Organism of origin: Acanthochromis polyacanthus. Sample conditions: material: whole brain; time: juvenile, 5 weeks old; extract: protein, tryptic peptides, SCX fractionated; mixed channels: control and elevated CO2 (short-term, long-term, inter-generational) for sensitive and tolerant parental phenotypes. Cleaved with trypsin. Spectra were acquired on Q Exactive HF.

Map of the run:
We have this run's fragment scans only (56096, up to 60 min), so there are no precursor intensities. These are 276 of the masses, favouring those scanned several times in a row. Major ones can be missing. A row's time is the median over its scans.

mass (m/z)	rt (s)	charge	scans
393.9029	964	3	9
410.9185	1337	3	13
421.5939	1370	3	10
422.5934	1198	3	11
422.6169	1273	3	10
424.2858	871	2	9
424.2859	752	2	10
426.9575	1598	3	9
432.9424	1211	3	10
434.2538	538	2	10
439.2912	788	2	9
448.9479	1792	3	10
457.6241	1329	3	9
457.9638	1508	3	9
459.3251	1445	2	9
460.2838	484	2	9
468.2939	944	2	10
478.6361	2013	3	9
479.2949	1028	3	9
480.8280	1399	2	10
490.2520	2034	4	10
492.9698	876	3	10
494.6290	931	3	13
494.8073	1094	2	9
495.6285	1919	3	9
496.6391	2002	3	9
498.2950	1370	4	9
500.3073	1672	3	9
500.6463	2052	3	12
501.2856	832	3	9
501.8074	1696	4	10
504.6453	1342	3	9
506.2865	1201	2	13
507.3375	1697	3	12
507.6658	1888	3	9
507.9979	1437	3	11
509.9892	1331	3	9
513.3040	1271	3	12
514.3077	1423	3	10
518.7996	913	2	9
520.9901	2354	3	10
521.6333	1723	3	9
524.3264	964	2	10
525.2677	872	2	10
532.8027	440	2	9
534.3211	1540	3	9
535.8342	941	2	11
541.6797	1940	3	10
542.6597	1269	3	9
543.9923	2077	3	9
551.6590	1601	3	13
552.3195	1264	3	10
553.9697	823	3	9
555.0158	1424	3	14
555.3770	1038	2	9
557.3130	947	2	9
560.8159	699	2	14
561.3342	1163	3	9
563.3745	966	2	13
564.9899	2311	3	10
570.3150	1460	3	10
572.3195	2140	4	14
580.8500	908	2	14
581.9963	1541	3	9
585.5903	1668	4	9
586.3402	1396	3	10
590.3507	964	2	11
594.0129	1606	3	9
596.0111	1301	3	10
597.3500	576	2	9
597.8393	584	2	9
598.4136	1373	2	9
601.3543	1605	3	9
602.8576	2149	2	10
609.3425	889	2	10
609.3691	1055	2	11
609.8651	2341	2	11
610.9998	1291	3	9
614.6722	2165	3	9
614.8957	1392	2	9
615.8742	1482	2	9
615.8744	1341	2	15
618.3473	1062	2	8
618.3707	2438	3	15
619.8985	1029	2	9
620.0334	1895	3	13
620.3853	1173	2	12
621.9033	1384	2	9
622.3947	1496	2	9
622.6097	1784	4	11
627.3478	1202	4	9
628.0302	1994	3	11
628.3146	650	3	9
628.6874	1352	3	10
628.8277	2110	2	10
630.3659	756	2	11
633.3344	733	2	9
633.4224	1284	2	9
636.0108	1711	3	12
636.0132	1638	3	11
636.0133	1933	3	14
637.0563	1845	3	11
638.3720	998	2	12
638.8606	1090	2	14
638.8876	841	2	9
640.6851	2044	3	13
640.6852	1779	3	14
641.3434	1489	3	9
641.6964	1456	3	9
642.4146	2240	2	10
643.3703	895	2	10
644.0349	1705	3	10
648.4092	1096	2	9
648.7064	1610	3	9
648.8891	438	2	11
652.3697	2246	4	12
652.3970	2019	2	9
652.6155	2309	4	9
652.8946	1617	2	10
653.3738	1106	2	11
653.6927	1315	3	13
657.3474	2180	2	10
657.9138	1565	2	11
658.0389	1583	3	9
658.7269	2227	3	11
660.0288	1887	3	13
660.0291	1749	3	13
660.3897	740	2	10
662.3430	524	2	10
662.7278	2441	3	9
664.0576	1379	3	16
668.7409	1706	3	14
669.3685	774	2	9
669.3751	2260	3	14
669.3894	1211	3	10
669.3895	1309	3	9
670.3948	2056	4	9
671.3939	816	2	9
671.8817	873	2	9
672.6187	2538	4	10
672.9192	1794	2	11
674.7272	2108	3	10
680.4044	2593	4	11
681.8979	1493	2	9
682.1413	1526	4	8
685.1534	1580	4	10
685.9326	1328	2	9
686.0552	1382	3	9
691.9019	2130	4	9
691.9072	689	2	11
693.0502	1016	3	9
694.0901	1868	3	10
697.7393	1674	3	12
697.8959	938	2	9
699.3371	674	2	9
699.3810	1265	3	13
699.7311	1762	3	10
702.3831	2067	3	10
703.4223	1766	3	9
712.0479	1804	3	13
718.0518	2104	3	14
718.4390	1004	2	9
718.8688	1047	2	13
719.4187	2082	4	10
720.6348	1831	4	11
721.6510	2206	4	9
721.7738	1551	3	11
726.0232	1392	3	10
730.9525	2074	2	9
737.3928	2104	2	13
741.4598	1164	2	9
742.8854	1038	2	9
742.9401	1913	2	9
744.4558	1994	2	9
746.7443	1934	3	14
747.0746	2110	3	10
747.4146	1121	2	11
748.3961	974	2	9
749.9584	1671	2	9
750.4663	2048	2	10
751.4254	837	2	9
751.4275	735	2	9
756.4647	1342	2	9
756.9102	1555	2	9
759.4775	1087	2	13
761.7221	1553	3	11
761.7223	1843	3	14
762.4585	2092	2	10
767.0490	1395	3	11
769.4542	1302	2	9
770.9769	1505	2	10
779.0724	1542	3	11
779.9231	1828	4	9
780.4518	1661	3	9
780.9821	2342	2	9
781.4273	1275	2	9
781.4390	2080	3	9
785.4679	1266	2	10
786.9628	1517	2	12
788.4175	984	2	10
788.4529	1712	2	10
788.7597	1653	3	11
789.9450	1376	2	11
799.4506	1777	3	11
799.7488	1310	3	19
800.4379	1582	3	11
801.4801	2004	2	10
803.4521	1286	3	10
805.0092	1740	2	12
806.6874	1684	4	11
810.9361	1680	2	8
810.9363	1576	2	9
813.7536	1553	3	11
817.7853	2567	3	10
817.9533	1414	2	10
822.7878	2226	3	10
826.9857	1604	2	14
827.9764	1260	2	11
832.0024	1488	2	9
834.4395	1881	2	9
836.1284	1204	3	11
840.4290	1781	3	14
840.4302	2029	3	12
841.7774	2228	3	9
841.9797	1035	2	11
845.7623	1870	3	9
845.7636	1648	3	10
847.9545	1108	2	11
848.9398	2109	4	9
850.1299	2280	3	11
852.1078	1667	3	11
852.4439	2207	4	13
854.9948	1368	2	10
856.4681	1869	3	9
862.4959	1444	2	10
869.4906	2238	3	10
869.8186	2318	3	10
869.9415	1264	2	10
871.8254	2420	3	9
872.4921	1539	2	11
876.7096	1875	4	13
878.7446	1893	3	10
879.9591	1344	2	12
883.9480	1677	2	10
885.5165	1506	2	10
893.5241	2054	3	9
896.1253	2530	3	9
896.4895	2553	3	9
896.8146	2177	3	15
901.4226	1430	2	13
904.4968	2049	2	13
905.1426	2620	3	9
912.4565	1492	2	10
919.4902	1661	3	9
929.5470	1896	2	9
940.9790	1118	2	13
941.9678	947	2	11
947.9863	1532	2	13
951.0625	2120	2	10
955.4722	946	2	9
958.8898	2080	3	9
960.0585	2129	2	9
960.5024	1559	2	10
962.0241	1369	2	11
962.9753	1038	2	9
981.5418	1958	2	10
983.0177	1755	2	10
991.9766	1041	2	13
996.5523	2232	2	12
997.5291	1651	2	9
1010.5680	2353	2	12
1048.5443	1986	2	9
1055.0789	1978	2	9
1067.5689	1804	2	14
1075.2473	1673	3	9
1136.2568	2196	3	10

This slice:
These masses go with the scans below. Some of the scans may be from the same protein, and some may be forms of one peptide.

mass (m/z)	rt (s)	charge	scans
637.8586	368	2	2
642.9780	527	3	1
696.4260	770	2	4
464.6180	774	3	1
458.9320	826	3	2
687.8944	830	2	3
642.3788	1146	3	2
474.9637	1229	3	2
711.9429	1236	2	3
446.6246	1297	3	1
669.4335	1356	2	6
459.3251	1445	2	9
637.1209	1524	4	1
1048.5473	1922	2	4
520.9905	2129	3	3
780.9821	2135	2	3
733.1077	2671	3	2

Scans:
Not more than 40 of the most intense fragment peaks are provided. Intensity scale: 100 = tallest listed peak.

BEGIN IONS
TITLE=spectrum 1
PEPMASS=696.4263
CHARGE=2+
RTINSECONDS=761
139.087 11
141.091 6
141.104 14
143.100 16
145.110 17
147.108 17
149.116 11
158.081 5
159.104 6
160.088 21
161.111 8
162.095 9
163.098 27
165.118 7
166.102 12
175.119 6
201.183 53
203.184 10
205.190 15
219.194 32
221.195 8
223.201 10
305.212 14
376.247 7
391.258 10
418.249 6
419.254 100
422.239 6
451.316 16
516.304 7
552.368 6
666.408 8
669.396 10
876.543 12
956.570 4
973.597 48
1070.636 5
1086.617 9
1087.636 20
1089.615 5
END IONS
Peaks accounted for:
305.212: intact tag
391.258: a1
419.254: b1
422.239: int. PPIN
451.316: y1
516.304: b2
552.368: y2
666.408: y3
876.543: y5
956.570: y6-NH3
973.597: y6
Peptide matches:
- [iTRAQ8plex]-NPPINTK[iTRAQ8plex] (secure)
From: Actin-related protein 2/3 complex subunit 5 (A0A3Q1GJI5)

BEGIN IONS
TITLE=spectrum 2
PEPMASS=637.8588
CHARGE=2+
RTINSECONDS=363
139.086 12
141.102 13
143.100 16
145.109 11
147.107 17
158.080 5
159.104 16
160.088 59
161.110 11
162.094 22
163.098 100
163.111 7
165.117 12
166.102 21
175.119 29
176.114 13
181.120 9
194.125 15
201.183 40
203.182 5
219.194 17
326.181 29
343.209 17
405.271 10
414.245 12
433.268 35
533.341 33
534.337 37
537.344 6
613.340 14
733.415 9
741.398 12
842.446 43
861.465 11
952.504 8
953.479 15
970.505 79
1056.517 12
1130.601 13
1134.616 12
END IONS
Peaks accounted for:
175.119: y1
326.181: y3-NH3
343.209: y3
405.271: a1
414.245: y4
433.268: b1
613.340: y6
733.415: b4
741.398: y7
842.446: y8
861.465: b5
Peptide matches:
- [iTRAQ8plex]-QTQAQAPAR (secure)
From: Proline rich coiled-coil 2B (A0A3Q1FEY4)

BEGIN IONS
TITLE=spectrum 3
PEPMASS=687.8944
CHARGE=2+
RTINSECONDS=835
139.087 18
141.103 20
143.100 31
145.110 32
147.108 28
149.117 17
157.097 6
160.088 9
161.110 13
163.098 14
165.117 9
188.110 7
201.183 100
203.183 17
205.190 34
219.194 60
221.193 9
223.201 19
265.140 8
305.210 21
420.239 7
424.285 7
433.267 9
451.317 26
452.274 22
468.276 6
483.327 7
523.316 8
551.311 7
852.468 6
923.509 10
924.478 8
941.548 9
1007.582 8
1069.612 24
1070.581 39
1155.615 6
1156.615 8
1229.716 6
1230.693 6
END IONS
Peaks accounted for:
305.210: intact tag
424.285: a1
451.317: y1
452.274: b1
523.316: b2
852.468: y6
923.509: y7
924.478: b7
Peptide matches:
- [iTRAQ8plex]-FAGGASEK[iTRAQ8plex] (probable)
From: Synaptoporin (A0A3Q1G7L1)

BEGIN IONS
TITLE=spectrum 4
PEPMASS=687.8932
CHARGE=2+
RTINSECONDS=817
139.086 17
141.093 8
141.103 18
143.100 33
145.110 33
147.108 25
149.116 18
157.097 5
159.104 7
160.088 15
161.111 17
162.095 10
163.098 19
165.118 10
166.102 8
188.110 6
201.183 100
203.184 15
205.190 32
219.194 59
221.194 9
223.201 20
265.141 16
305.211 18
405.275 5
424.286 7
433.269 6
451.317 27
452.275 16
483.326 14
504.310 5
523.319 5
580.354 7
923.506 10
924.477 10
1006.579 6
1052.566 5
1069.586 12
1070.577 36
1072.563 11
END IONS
The same precursor as scan 3 and at about the same time. Shared peaks include scan 3's b1, b2, b7, y1 and y7.
Peaks accounted for:
305.211: intact tag
424.286: a1
451.317: y1
452.275: b1
523.319: b2
580.354: y2
923.506: y7
924.477: b7
Peptide matches:
- [iTRAQ8plex]-FAGGASEK[iTRAQ8plex] (probable)
From: Synaptoporin (A0A3Q1G7L1)

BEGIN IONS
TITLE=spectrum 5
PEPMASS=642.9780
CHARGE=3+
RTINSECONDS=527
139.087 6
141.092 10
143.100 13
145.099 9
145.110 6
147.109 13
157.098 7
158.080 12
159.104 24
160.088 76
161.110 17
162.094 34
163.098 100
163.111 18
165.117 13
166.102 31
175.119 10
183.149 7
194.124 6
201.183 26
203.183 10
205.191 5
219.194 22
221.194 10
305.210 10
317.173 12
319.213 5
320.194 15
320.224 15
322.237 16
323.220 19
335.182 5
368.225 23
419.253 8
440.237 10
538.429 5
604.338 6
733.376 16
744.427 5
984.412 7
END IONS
Peaks accounted for:
175.119: y1
305.210: intact tag
419.253: b1
440.237: y3
604.338: b3
733.376: b4
984.412: y8
Peptide matches:
- [iTRAQ8plex]-NQGEPLADQDDHQR (probable)
From: Proline rich coiled-coil 2B (A0A3Q1FEY4)

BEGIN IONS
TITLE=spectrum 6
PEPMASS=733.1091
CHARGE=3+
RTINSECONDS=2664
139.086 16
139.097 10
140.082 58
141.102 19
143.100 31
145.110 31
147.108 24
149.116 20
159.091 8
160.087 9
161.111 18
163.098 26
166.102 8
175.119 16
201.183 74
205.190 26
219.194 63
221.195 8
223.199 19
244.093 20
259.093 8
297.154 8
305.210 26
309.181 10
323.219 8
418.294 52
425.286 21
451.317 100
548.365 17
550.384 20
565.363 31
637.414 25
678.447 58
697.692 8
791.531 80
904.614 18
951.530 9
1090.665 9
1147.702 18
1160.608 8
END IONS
Peaks accounted for:
244.093: int. NE
305.210: intact tag
418.294: b1
451.317: y1
550.384: y2
565.363: b2
637.414: y3
678.447: b3
791.531: b4
904.614: b5
951.530: y6
1090.665: b7
1147.702: b8
Peptide matches:
- [iTRAQ8plex]-IFLIIADGVANESVK[iTRAQ8plex] (secure)
From: Importin-5 (A0A3Q1FWP9)

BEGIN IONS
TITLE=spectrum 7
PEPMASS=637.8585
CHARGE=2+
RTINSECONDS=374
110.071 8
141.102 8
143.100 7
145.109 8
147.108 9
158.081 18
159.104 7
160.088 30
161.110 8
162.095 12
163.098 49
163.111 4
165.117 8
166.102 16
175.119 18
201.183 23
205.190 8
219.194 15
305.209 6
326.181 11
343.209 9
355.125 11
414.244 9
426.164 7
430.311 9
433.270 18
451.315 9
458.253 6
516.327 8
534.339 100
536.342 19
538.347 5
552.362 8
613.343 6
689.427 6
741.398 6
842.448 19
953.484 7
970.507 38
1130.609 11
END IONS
The same precursor as scan 2 and at about the same time. Shared peaks include scan 2's b1, y1, y3, y4, y6, y7 and y8.
Peaks accounted for:
175.119: y1
326.181: y3-NH3
343.209: y3
414.244: y4
433.270: b1
613.343: y6
741.398: y7
842.448: y8
Peptide matches:
- [iTRAQ8plex]-QTQAQAPAR (secure)
From: Proline rich coiled-coil 2B (A0A3Q1FEY4)

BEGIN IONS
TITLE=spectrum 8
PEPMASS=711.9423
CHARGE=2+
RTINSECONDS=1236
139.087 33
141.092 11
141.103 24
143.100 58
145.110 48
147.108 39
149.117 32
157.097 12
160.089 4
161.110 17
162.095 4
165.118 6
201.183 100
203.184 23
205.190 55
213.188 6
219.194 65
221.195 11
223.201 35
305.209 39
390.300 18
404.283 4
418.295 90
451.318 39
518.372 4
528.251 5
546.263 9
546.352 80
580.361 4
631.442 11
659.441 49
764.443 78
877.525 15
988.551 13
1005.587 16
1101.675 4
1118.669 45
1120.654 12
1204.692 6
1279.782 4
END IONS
Peaks accounted for:
305.209: intact tag
390.300: a1
418.295: b1
451.318: y1
546.352: b2
580.361: y2
631.442: a3
659.441: b3
764.443: y4
877.525: y5
988.551: y6-NH3
1005.587: y6
Peptide matches:
- [iTRAQ8plex]-IQLPSEK[iTRAQ8plex] (secure)
From: Gamma-aminobutyric acid receptor-associated protein-like 2 (A0A3Q1FM91)

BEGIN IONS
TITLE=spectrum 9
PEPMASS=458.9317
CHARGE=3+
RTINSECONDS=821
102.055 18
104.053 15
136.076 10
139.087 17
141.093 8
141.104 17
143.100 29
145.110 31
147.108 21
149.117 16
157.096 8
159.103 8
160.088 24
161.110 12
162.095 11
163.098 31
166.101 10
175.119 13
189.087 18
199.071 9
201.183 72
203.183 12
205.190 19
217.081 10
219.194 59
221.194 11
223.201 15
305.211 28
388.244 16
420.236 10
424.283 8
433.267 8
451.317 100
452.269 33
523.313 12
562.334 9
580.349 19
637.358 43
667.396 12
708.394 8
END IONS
Peaks accounted for:
102.055: imm(E)
305.211: intact tag
424.283: a1
451.317: y1
523.313: b2
562.334: b3-H2O
580.349: b3
637.358: b4
667.396: y3
708.394: b5
Peptide matches:
- [iTRAQ8plex]-FAGGASEK[iTRAQ8plex] (secure)
From: Synaptoporin (A0A3Q1G7L1)

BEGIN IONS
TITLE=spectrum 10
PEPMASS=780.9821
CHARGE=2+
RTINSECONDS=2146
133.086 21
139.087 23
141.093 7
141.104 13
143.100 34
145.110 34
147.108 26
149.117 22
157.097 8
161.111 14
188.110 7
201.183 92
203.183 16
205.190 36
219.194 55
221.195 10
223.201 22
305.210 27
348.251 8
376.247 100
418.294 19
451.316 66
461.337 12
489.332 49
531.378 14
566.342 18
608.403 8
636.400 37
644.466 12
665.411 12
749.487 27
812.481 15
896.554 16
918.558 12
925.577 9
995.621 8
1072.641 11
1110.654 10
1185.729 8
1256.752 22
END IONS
Peaks accounted for:
305.210: intact tag
348.251: a1
376.247: b1
451.316: y1
461.337: a2
489.332: b2
566.342: y2
608.403: a3
636.400: b3
665.411: y3
749.487: b4
812.481: y4
896.554: b5
925.577: y5
995.621: b6
1072.641: y6
1110.654: b7
1185.729: y7
Peptide matches:
- [iTRAQ8plex]-AIFLFVDK[iTRAQ8plex] (secure)
From: Gamma-aminobutyric acid receptor-associated protein-like 2 (A0A3Q1FM91)

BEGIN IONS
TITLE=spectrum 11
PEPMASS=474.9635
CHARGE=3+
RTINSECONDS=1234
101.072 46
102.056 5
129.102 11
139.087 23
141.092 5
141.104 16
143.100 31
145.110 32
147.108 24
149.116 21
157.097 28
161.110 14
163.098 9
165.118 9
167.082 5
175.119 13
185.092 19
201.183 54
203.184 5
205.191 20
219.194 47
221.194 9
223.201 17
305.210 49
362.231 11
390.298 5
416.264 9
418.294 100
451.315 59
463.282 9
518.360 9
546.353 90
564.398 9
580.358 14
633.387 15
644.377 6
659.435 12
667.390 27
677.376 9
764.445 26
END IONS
Same neutral mass as scan 8, at another charge and at about the same time. The peaks in common include scan 8's b1, b2, b3, y1, y2 and y4.
Peaks accounted for:
101.072: imm(Q)
102.056: imm(E)
305.210: intact tag
390.298: a1
418.294: b1
451.315: y1
518.360: a2
546.353: b2
580.358: y2
659.435: b3
667.390: y3
764.445: y4
Peptide matches:
- [iTRAQ8plex]-IQLPSEK[iTRAQ8plex] (secure)
From: Gamma-aminobutyric acid receptor-associated protein-like 2 (A0A3Q1FM91)

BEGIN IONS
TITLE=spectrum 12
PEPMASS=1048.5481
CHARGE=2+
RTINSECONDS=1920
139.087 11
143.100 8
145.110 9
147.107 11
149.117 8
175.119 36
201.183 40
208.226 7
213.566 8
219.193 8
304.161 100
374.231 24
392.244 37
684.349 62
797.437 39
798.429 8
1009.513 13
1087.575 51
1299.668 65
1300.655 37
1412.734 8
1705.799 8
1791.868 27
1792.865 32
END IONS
Peaks accounted for: no assignments
Peptide matches: unassigned

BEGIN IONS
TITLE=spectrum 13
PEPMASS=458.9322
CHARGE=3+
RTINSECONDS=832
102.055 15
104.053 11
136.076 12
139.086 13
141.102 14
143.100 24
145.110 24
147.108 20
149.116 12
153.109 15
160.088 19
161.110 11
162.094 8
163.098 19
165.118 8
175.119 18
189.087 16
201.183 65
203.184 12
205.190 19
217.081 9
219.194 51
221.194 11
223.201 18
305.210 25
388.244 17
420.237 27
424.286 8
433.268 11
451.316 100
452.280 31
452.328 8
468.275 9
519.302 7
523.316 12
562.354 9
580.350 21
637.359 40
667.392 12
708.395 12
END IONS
The same neutral mass as scan 3, at another charge and at about the same time. The peaks in common include that scan's b1, b2 and y1.
Peaks accounted for:
102.055: imm(E)
305.210: intact tag
424.286: a1
451.316: y1
452.280: b1
523.316: b2
562.354: y2-H2O
637.359: b4
667.392: y3
708.395: b5
Peptide matches:
- [iTRAQ8plex]-FAGGASEK[iTRAQ8plex] (secure)
From: Synaptoporin (A0A3Q1G7L1)

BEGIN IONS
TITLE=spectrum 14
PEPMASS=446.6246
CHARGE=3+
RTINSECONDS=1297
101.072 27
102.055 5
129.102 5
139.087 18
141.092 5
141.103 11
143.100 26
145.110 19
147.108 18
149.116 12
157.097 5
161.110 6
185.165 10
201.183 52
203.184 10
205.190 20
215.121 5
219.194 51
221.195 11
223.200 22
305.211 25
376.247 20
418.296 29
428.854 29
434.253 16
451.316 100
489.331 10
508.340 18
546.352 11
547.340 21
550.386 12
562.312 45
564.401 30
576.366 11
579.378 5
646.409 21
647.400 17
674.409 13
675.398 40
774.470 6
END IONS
Peaks accounted for:
102.055: imm(E)
305.211: intact tag
376.247: b1
451.316: y1
562.312: b3
564.401: y2
647.400: a4
675.398: b4
774.470: b5
Peptide matches:
- [iTRAQ8plex]-AEGLVLK[iTRAQ8plex] (probable)
From: Actin-related protein 2/3 complex subunit 5 (A0A3Q1GJI5)

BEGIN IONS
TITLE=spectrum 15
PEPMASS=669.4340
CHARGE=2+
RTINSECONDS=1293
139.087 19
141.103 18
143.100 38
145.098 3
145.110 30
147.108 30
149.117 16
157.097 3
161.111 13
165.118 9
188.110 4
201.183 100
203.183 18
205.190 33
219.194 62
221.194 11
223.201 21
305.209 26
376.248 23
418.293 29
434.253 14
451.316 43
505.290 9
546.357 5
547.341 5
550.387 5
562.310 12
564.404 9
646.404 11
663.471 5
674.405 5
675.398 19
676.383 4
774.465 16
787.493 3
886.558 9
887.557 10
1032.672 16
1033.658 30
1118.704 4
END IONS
Same neutral mass as scan 14, in a different charge state and at about the same time. Shared peaks include scan 14's b1, b3, b4, b5, y1 and y2.
Peaks accounted for:
376.248: b1
451.316: y1
505.290: b2
562.310: b3
564.404: y2
663.471: y3
675.398: b4
774.465: b5
887.557: b6
Peptide matches:
- [iTRAQ8plex]-AEGLVLK[iTRAQ8plex] (secure)
From: Actin-related protein 2/3 complex subunit 5 (A0A3Q1GJI5)

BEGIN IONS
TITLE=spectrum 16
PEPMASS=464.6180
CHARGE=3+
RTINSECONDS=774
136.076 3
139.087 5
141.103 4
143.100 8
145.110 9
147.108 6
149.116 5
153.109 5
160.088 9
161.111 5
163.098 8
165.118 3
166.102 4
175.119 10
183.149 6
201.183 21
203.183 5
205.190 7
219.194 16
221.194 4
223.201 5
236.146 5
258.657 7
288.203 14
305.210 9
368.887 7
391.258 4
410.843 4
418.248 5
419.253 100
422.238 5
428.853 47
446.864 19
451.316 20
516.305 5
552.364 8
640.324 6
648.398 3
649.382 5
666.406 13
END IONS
Same neutral mass as scan 1, at another charge and at about the same time. Recurring here: scan 1's b1, b2, y1, y2 and y3.
Peaks accounted for:
305.210: intact tag
391.258: a1
419.253: b1
422.238: int. PPIN
451.316: y1
516.305: b2
552.364: y2
648.398: y3-H2O
649.382: y3-NH3
666.406: y3
Peptide matches:
- [iTRAQ8plex]-NPPINTK[iTRAQ8plex] (secure)
From: Actin-related protein 2/3 complex subunit 5 (A0A3Q1GJI5)

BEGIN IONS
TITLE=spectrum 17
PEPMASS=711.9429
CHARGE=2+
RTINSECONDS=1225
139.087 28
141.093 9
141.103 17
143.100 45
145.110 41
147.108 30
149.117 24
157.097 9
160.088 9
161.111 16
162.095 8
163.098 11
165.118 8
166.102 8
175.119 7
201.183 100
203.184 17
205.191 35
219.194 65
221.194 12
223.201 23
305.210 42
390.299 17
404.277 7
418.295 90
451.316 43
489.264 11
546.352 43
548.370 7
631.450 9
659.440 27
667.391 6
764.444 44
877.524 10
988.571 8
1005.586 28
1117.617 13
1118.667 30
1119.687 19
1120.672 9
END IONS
Same precursor as scan 8 and at about the same time. The peaks in common include that scan's b1, b2, b3, y1, y4, y5 and y6.
Peaks accounted for:
305.210: intact tag
390.299: a1
418.295: b1
451.316: y1
546.352: b2
631.450: a3
659.440: b3
667.391: y3
764.444: y4
877.524: y5
988.571: y6-NH3
1005.586: y6
Peptide matches:
- [iTRAQ8plex]-IQLPSEK[iTRAQ8plex] (secure)
From: Gamma-aminobutyric acid receptor-associated protein-like 2 (A0A3Q1FM91)

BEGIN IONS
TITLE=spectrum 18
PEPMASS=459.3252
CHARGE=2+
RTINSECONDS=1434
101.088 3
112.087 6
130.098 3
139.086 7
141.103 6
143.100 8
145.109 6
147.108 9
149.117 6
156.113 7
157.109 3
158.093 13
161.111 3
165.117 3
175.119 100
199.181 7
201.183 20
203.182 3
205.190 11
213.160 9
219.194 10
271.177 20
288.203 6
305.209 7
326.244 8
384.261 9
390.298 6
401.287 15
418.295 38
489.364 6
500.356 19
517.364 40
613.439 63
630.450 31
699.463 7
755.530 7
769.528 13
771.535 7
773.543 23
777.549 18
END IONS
Peaks accounted for: no assignments
Peptide matches: unassigned

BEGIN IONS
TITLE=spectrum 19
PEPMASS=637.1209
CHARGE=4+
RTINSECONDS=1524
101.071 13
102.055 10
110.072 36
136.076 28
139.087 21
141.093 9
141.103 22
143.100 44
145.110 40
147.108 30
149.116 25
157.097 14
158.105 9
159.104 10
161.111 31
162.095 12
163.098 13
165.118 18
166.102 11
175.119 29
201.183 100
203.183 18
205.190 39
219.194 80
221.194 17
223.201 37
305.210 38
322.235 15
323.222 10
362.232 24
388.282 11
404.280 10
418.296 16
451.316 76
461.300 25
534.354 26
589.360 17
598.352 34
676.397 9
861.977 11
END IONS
Peaks accounted for:
101.071: imm(Q)
305.210: intact tag
362.232: b1
451.316: y1
461.300: b2
534.354: y2-CH4SO
589.360: b3
598.352: y2
676.397: b4
Peptide matches:
- [iTRAQ8plex]-GVQSLDK[iTRAQ8plex]NGVDLLM[Oxidation]K[iTRAQ8plex] (favoured)
From: Actin-related protein 2/3 complex subunit 5 (A0A3Q1GJI5), if the peptide is right

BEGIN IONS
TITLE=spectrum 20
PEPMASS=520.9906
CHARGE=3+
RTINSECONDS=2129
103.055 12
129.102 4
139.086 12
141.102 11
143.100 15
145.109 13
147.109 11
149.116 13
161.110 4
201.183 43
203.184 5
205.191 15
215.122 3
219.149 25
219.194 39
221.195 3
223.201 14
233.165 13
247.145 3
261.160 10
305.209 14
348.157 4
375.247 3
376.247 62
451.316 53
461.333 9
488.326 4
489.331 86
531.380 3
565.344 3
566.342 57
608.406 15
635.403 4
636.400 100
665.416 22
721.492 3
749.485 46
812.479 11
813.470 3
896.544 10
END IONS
The same neutral mass as scan 10, in a different charge state and at about the same time. Recurring here: that scan's b2, b3, b4, b5, y1, y2, y3 and y4.
Peaks accounted for:
219.149: int. FV-CO
233.165: int. IF-CO
247.145: int. FV
261.160: int. IF
305.209: intact tag
376.247: b1
451.316: y1
461.333: a2
489.331: b2
566.342: y2
608.406: a3
636.400: b3
665.416: y3
721.492: a4
749.485: b4
812.479: y4
896.544: b5
Peptide matches:
- [iTRAQ8plex]-AIFLFVDK[iTRAQ8plex] (secure)
From: Gamma-aminobutyric acid receptor-associated protein-like 2 (A0A3Q1FM91)

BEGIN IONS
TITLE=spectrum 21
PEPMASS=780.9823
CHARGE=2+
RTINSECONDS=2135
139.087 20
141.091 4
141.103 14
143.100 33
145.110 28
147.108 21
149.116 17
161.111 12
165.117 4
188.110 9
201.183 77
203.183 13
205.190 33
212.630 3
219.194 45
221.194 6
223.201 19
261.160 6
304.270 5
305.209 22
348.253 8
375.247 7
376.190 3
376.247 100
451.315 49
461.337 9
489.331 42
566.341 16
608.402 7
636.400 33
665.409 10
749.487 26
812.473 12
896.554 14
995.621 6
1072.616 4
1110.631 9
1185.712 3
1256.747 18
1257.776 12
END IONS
Same neutral mass as scan 20, in a different charge state and at about the same time. The peaks in common include that scan's b2, b3, b4, b5, y1, y2, y3 and y4.
Peaks accounted for:
261.160: int. IF
305.209: intact tag
348.253: a1
376.247: b1
451.315: y1
461.337: a2
489.331: b2
566.341: y2
608.402: a3
636.400: b3
665.409: y3
749.487: b4
812.473: y4
896.554: b5
995.621: b6
1072.616: y6
1110.631: b7
1185.712: y7
Peptide matches:
- [iTRAQ8plex]-AIFLFVDK[iTRAQ8plex] (secure)
From: Gamma-aminobutyric acid receptor-associated protein-like 2 (A0A3Q1FM91)

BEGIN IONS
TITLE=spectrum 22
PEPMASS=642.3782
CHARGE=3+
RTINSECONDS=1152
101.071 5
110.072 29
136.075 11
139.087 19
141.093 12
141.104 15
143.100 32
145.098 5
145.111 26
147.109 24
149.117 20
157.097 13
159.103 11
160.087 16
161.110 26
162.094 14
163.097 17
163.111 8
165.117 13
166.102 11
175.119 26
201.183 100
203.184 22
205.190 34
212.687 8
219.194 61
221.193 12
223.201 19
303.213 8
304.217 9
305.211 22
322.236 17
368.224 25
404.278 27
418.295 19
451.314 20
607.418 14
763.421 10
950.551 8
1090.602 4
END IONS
Peaks accounted for:
101.071: imm(Q)
175.119: y1
304.217: y2^2+
305.211: intact tag
404.278: b1
607.418: y2
763.421: b5
950.551: y5
1090.602: b8
Peptide matches:
- [iTRAQ8plex]-VSGSQIVDIDK[iTRAQ8plex]R (probable)
From: Gamma-aminobutyric acid receptor-associated protein-like 2 (A0A3Q1FM91)

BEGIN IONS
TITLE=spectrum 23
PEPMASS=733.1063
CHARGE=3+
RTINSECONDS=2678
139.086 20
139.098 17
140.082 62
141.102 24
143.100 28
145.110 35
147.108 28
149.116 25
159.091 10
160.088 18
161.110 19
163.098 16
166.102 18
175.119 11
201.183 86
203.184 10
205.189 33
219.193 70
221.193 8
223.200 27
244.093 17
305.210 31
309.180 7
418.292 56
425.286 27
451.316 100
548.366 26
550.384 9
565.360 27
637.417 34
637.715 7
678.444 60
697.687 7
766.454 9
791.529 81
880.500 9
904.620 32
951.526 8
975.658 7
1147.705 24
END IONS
Same precursor as scan 6 and at about the same time. Shared peaks include scan 6's b3, b4, b5, b8, y1, y2, y3 and y6.
Peaks accounted for:
244.093: int. ADG
305.210: intact tag
418.292: b1
451.316: y1
550.384: y2
565.360: b2
637.417: y3
678.444: b3
766.454: y4
791.529: b4
880.500: y5
904.620: b5
951.526: y6
975.658: b6
1147.705: b8
Peptide matches:
- [iTRAQ8plex]-IFLIIADGVANESVK[iTRAQ8plex] (secure)
From: Importin-5 (A0A3Q1FWP9)

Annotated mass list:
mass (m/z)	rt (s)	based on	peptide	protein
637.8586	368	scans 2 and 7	[iTRAQ8plex]-QTQAQAPAR	Proline rich coiled-coil 2B (A0A3Q1FEY4)
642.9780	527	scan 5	[iTRAQ8plex]-NQGEPLADQDDHQR	Proline rich coiled-coil 2B (A0A3Q1FEY4)
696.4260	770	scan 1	[iTRAQ8plex]-NPPINTK[iTRAQ8plex]	Actin-related protein 2/3 complex subunit 5 (A0A3Q1GJI5)
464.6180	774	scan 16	[iTRAQ8plex]-NPPINTK[iTRAQ8plex]	Actin-related protein 2/3 complex subunit 5 (A0A3Q1GJI5)
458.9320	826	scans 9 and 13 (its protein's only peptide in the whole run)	[iTRAQ8plex]-FAGGASEK[iTRAQ8plex]	Synaptoporin (A0A3Q1G7L1) (rests on one peptide)
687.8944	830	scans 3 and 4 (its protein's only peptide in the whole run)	[iTRAQ8plex]-FAGGASEK[iTRAQ8plex]	Synaptoporin (A0A3Q1G7L1) (rests on one peptide)
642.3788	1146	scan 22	[iTRAQ8plex]-VSGSQIVDIDK[iTRAQ8plex]R	Gamma-aminobutyric acid receptor-associated protein-like 2 (A0A3Q1FM91)
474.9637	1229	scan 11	[iTRAQ8plex]-IQLPSEK[iTRAQ8plex]	Gamma-aminobutyric acid receptor-associated protein-like 2 (A0A3Q1FM91)
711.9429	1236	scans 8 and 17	[iTRAQ8plex]-IQLPSEK[iTRAQ8plex]	Gamma-aminobutyric acid receptor-associated protein-like 2 (A0A3Q1FM91)
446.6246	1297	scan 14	[iTRAQ8plex]-AEGLVLK[iTRAQ8plex]	Actin-related protein 2/3 complex subunit 5 (A0A3Q1GJI5)
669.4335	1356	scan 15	[iTRAQ8plex]-AEGLVLK[iTRAQ8plex]	Actin-related protein 2/3 complex subunit 5 (A0A3Q1GJI5)
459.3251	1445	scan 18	no label	-
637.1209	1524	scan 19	[iTRAQ8plex]-GVQSLDK[iTRAQ8plex]NGVDLLM[Oxidation]K[iTRAQ8plex] (uncertain)	Actin-related protein 2/3 complex subunit 5 (A0A3Q1GJI5), if the peptide is right
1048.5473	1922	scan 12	no label	-
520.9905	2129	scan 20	[iTRAQ8plex]-AIFLFVDK[iTRAQ8plex]	Gamma-aminobutyric acid receptor-associated protein-like 2 (A0A3Q1FM91)
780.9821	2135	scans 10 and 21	[iTRAQ8plex]-AIFLFVDK[iTRAQ8plex]	Gamma-aminobutyric acid receptor-associated protein-like 2 (A0A3Q1FM91)
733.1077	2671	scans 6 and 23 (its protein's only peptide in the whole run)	[iTRAQ8plex]-IFLIIADGVANESVK[iTRAQ8plex]	Importin-5 (A0A3Q1FWP9) (rests on one peptide)

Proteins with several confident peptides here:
- Scans 1, 14, 15 and 16: 2 peptides of Actin-related protein 2/3 complex subunit 5 (A0A3Q1GJI5). These scans cover residues 60-66 and 74-80 of its 150 residues. Scan 19 may belong here too.
- Scans 2, 5 and 7: 2 peptides of Proline rich coiled-coil 2B (A0A3Q1FEY4). These scans cover residues 493-515 of its 2182 residues.
- Scans 8, 10, 11, 17, 20, 21 and 22: 3 peptides of Gamma-aminobutyric acid receptor-associated protein-like 2 (A0A3Q1FM91). These scans cover residues 53-64 and 85-99 of its 142 residues.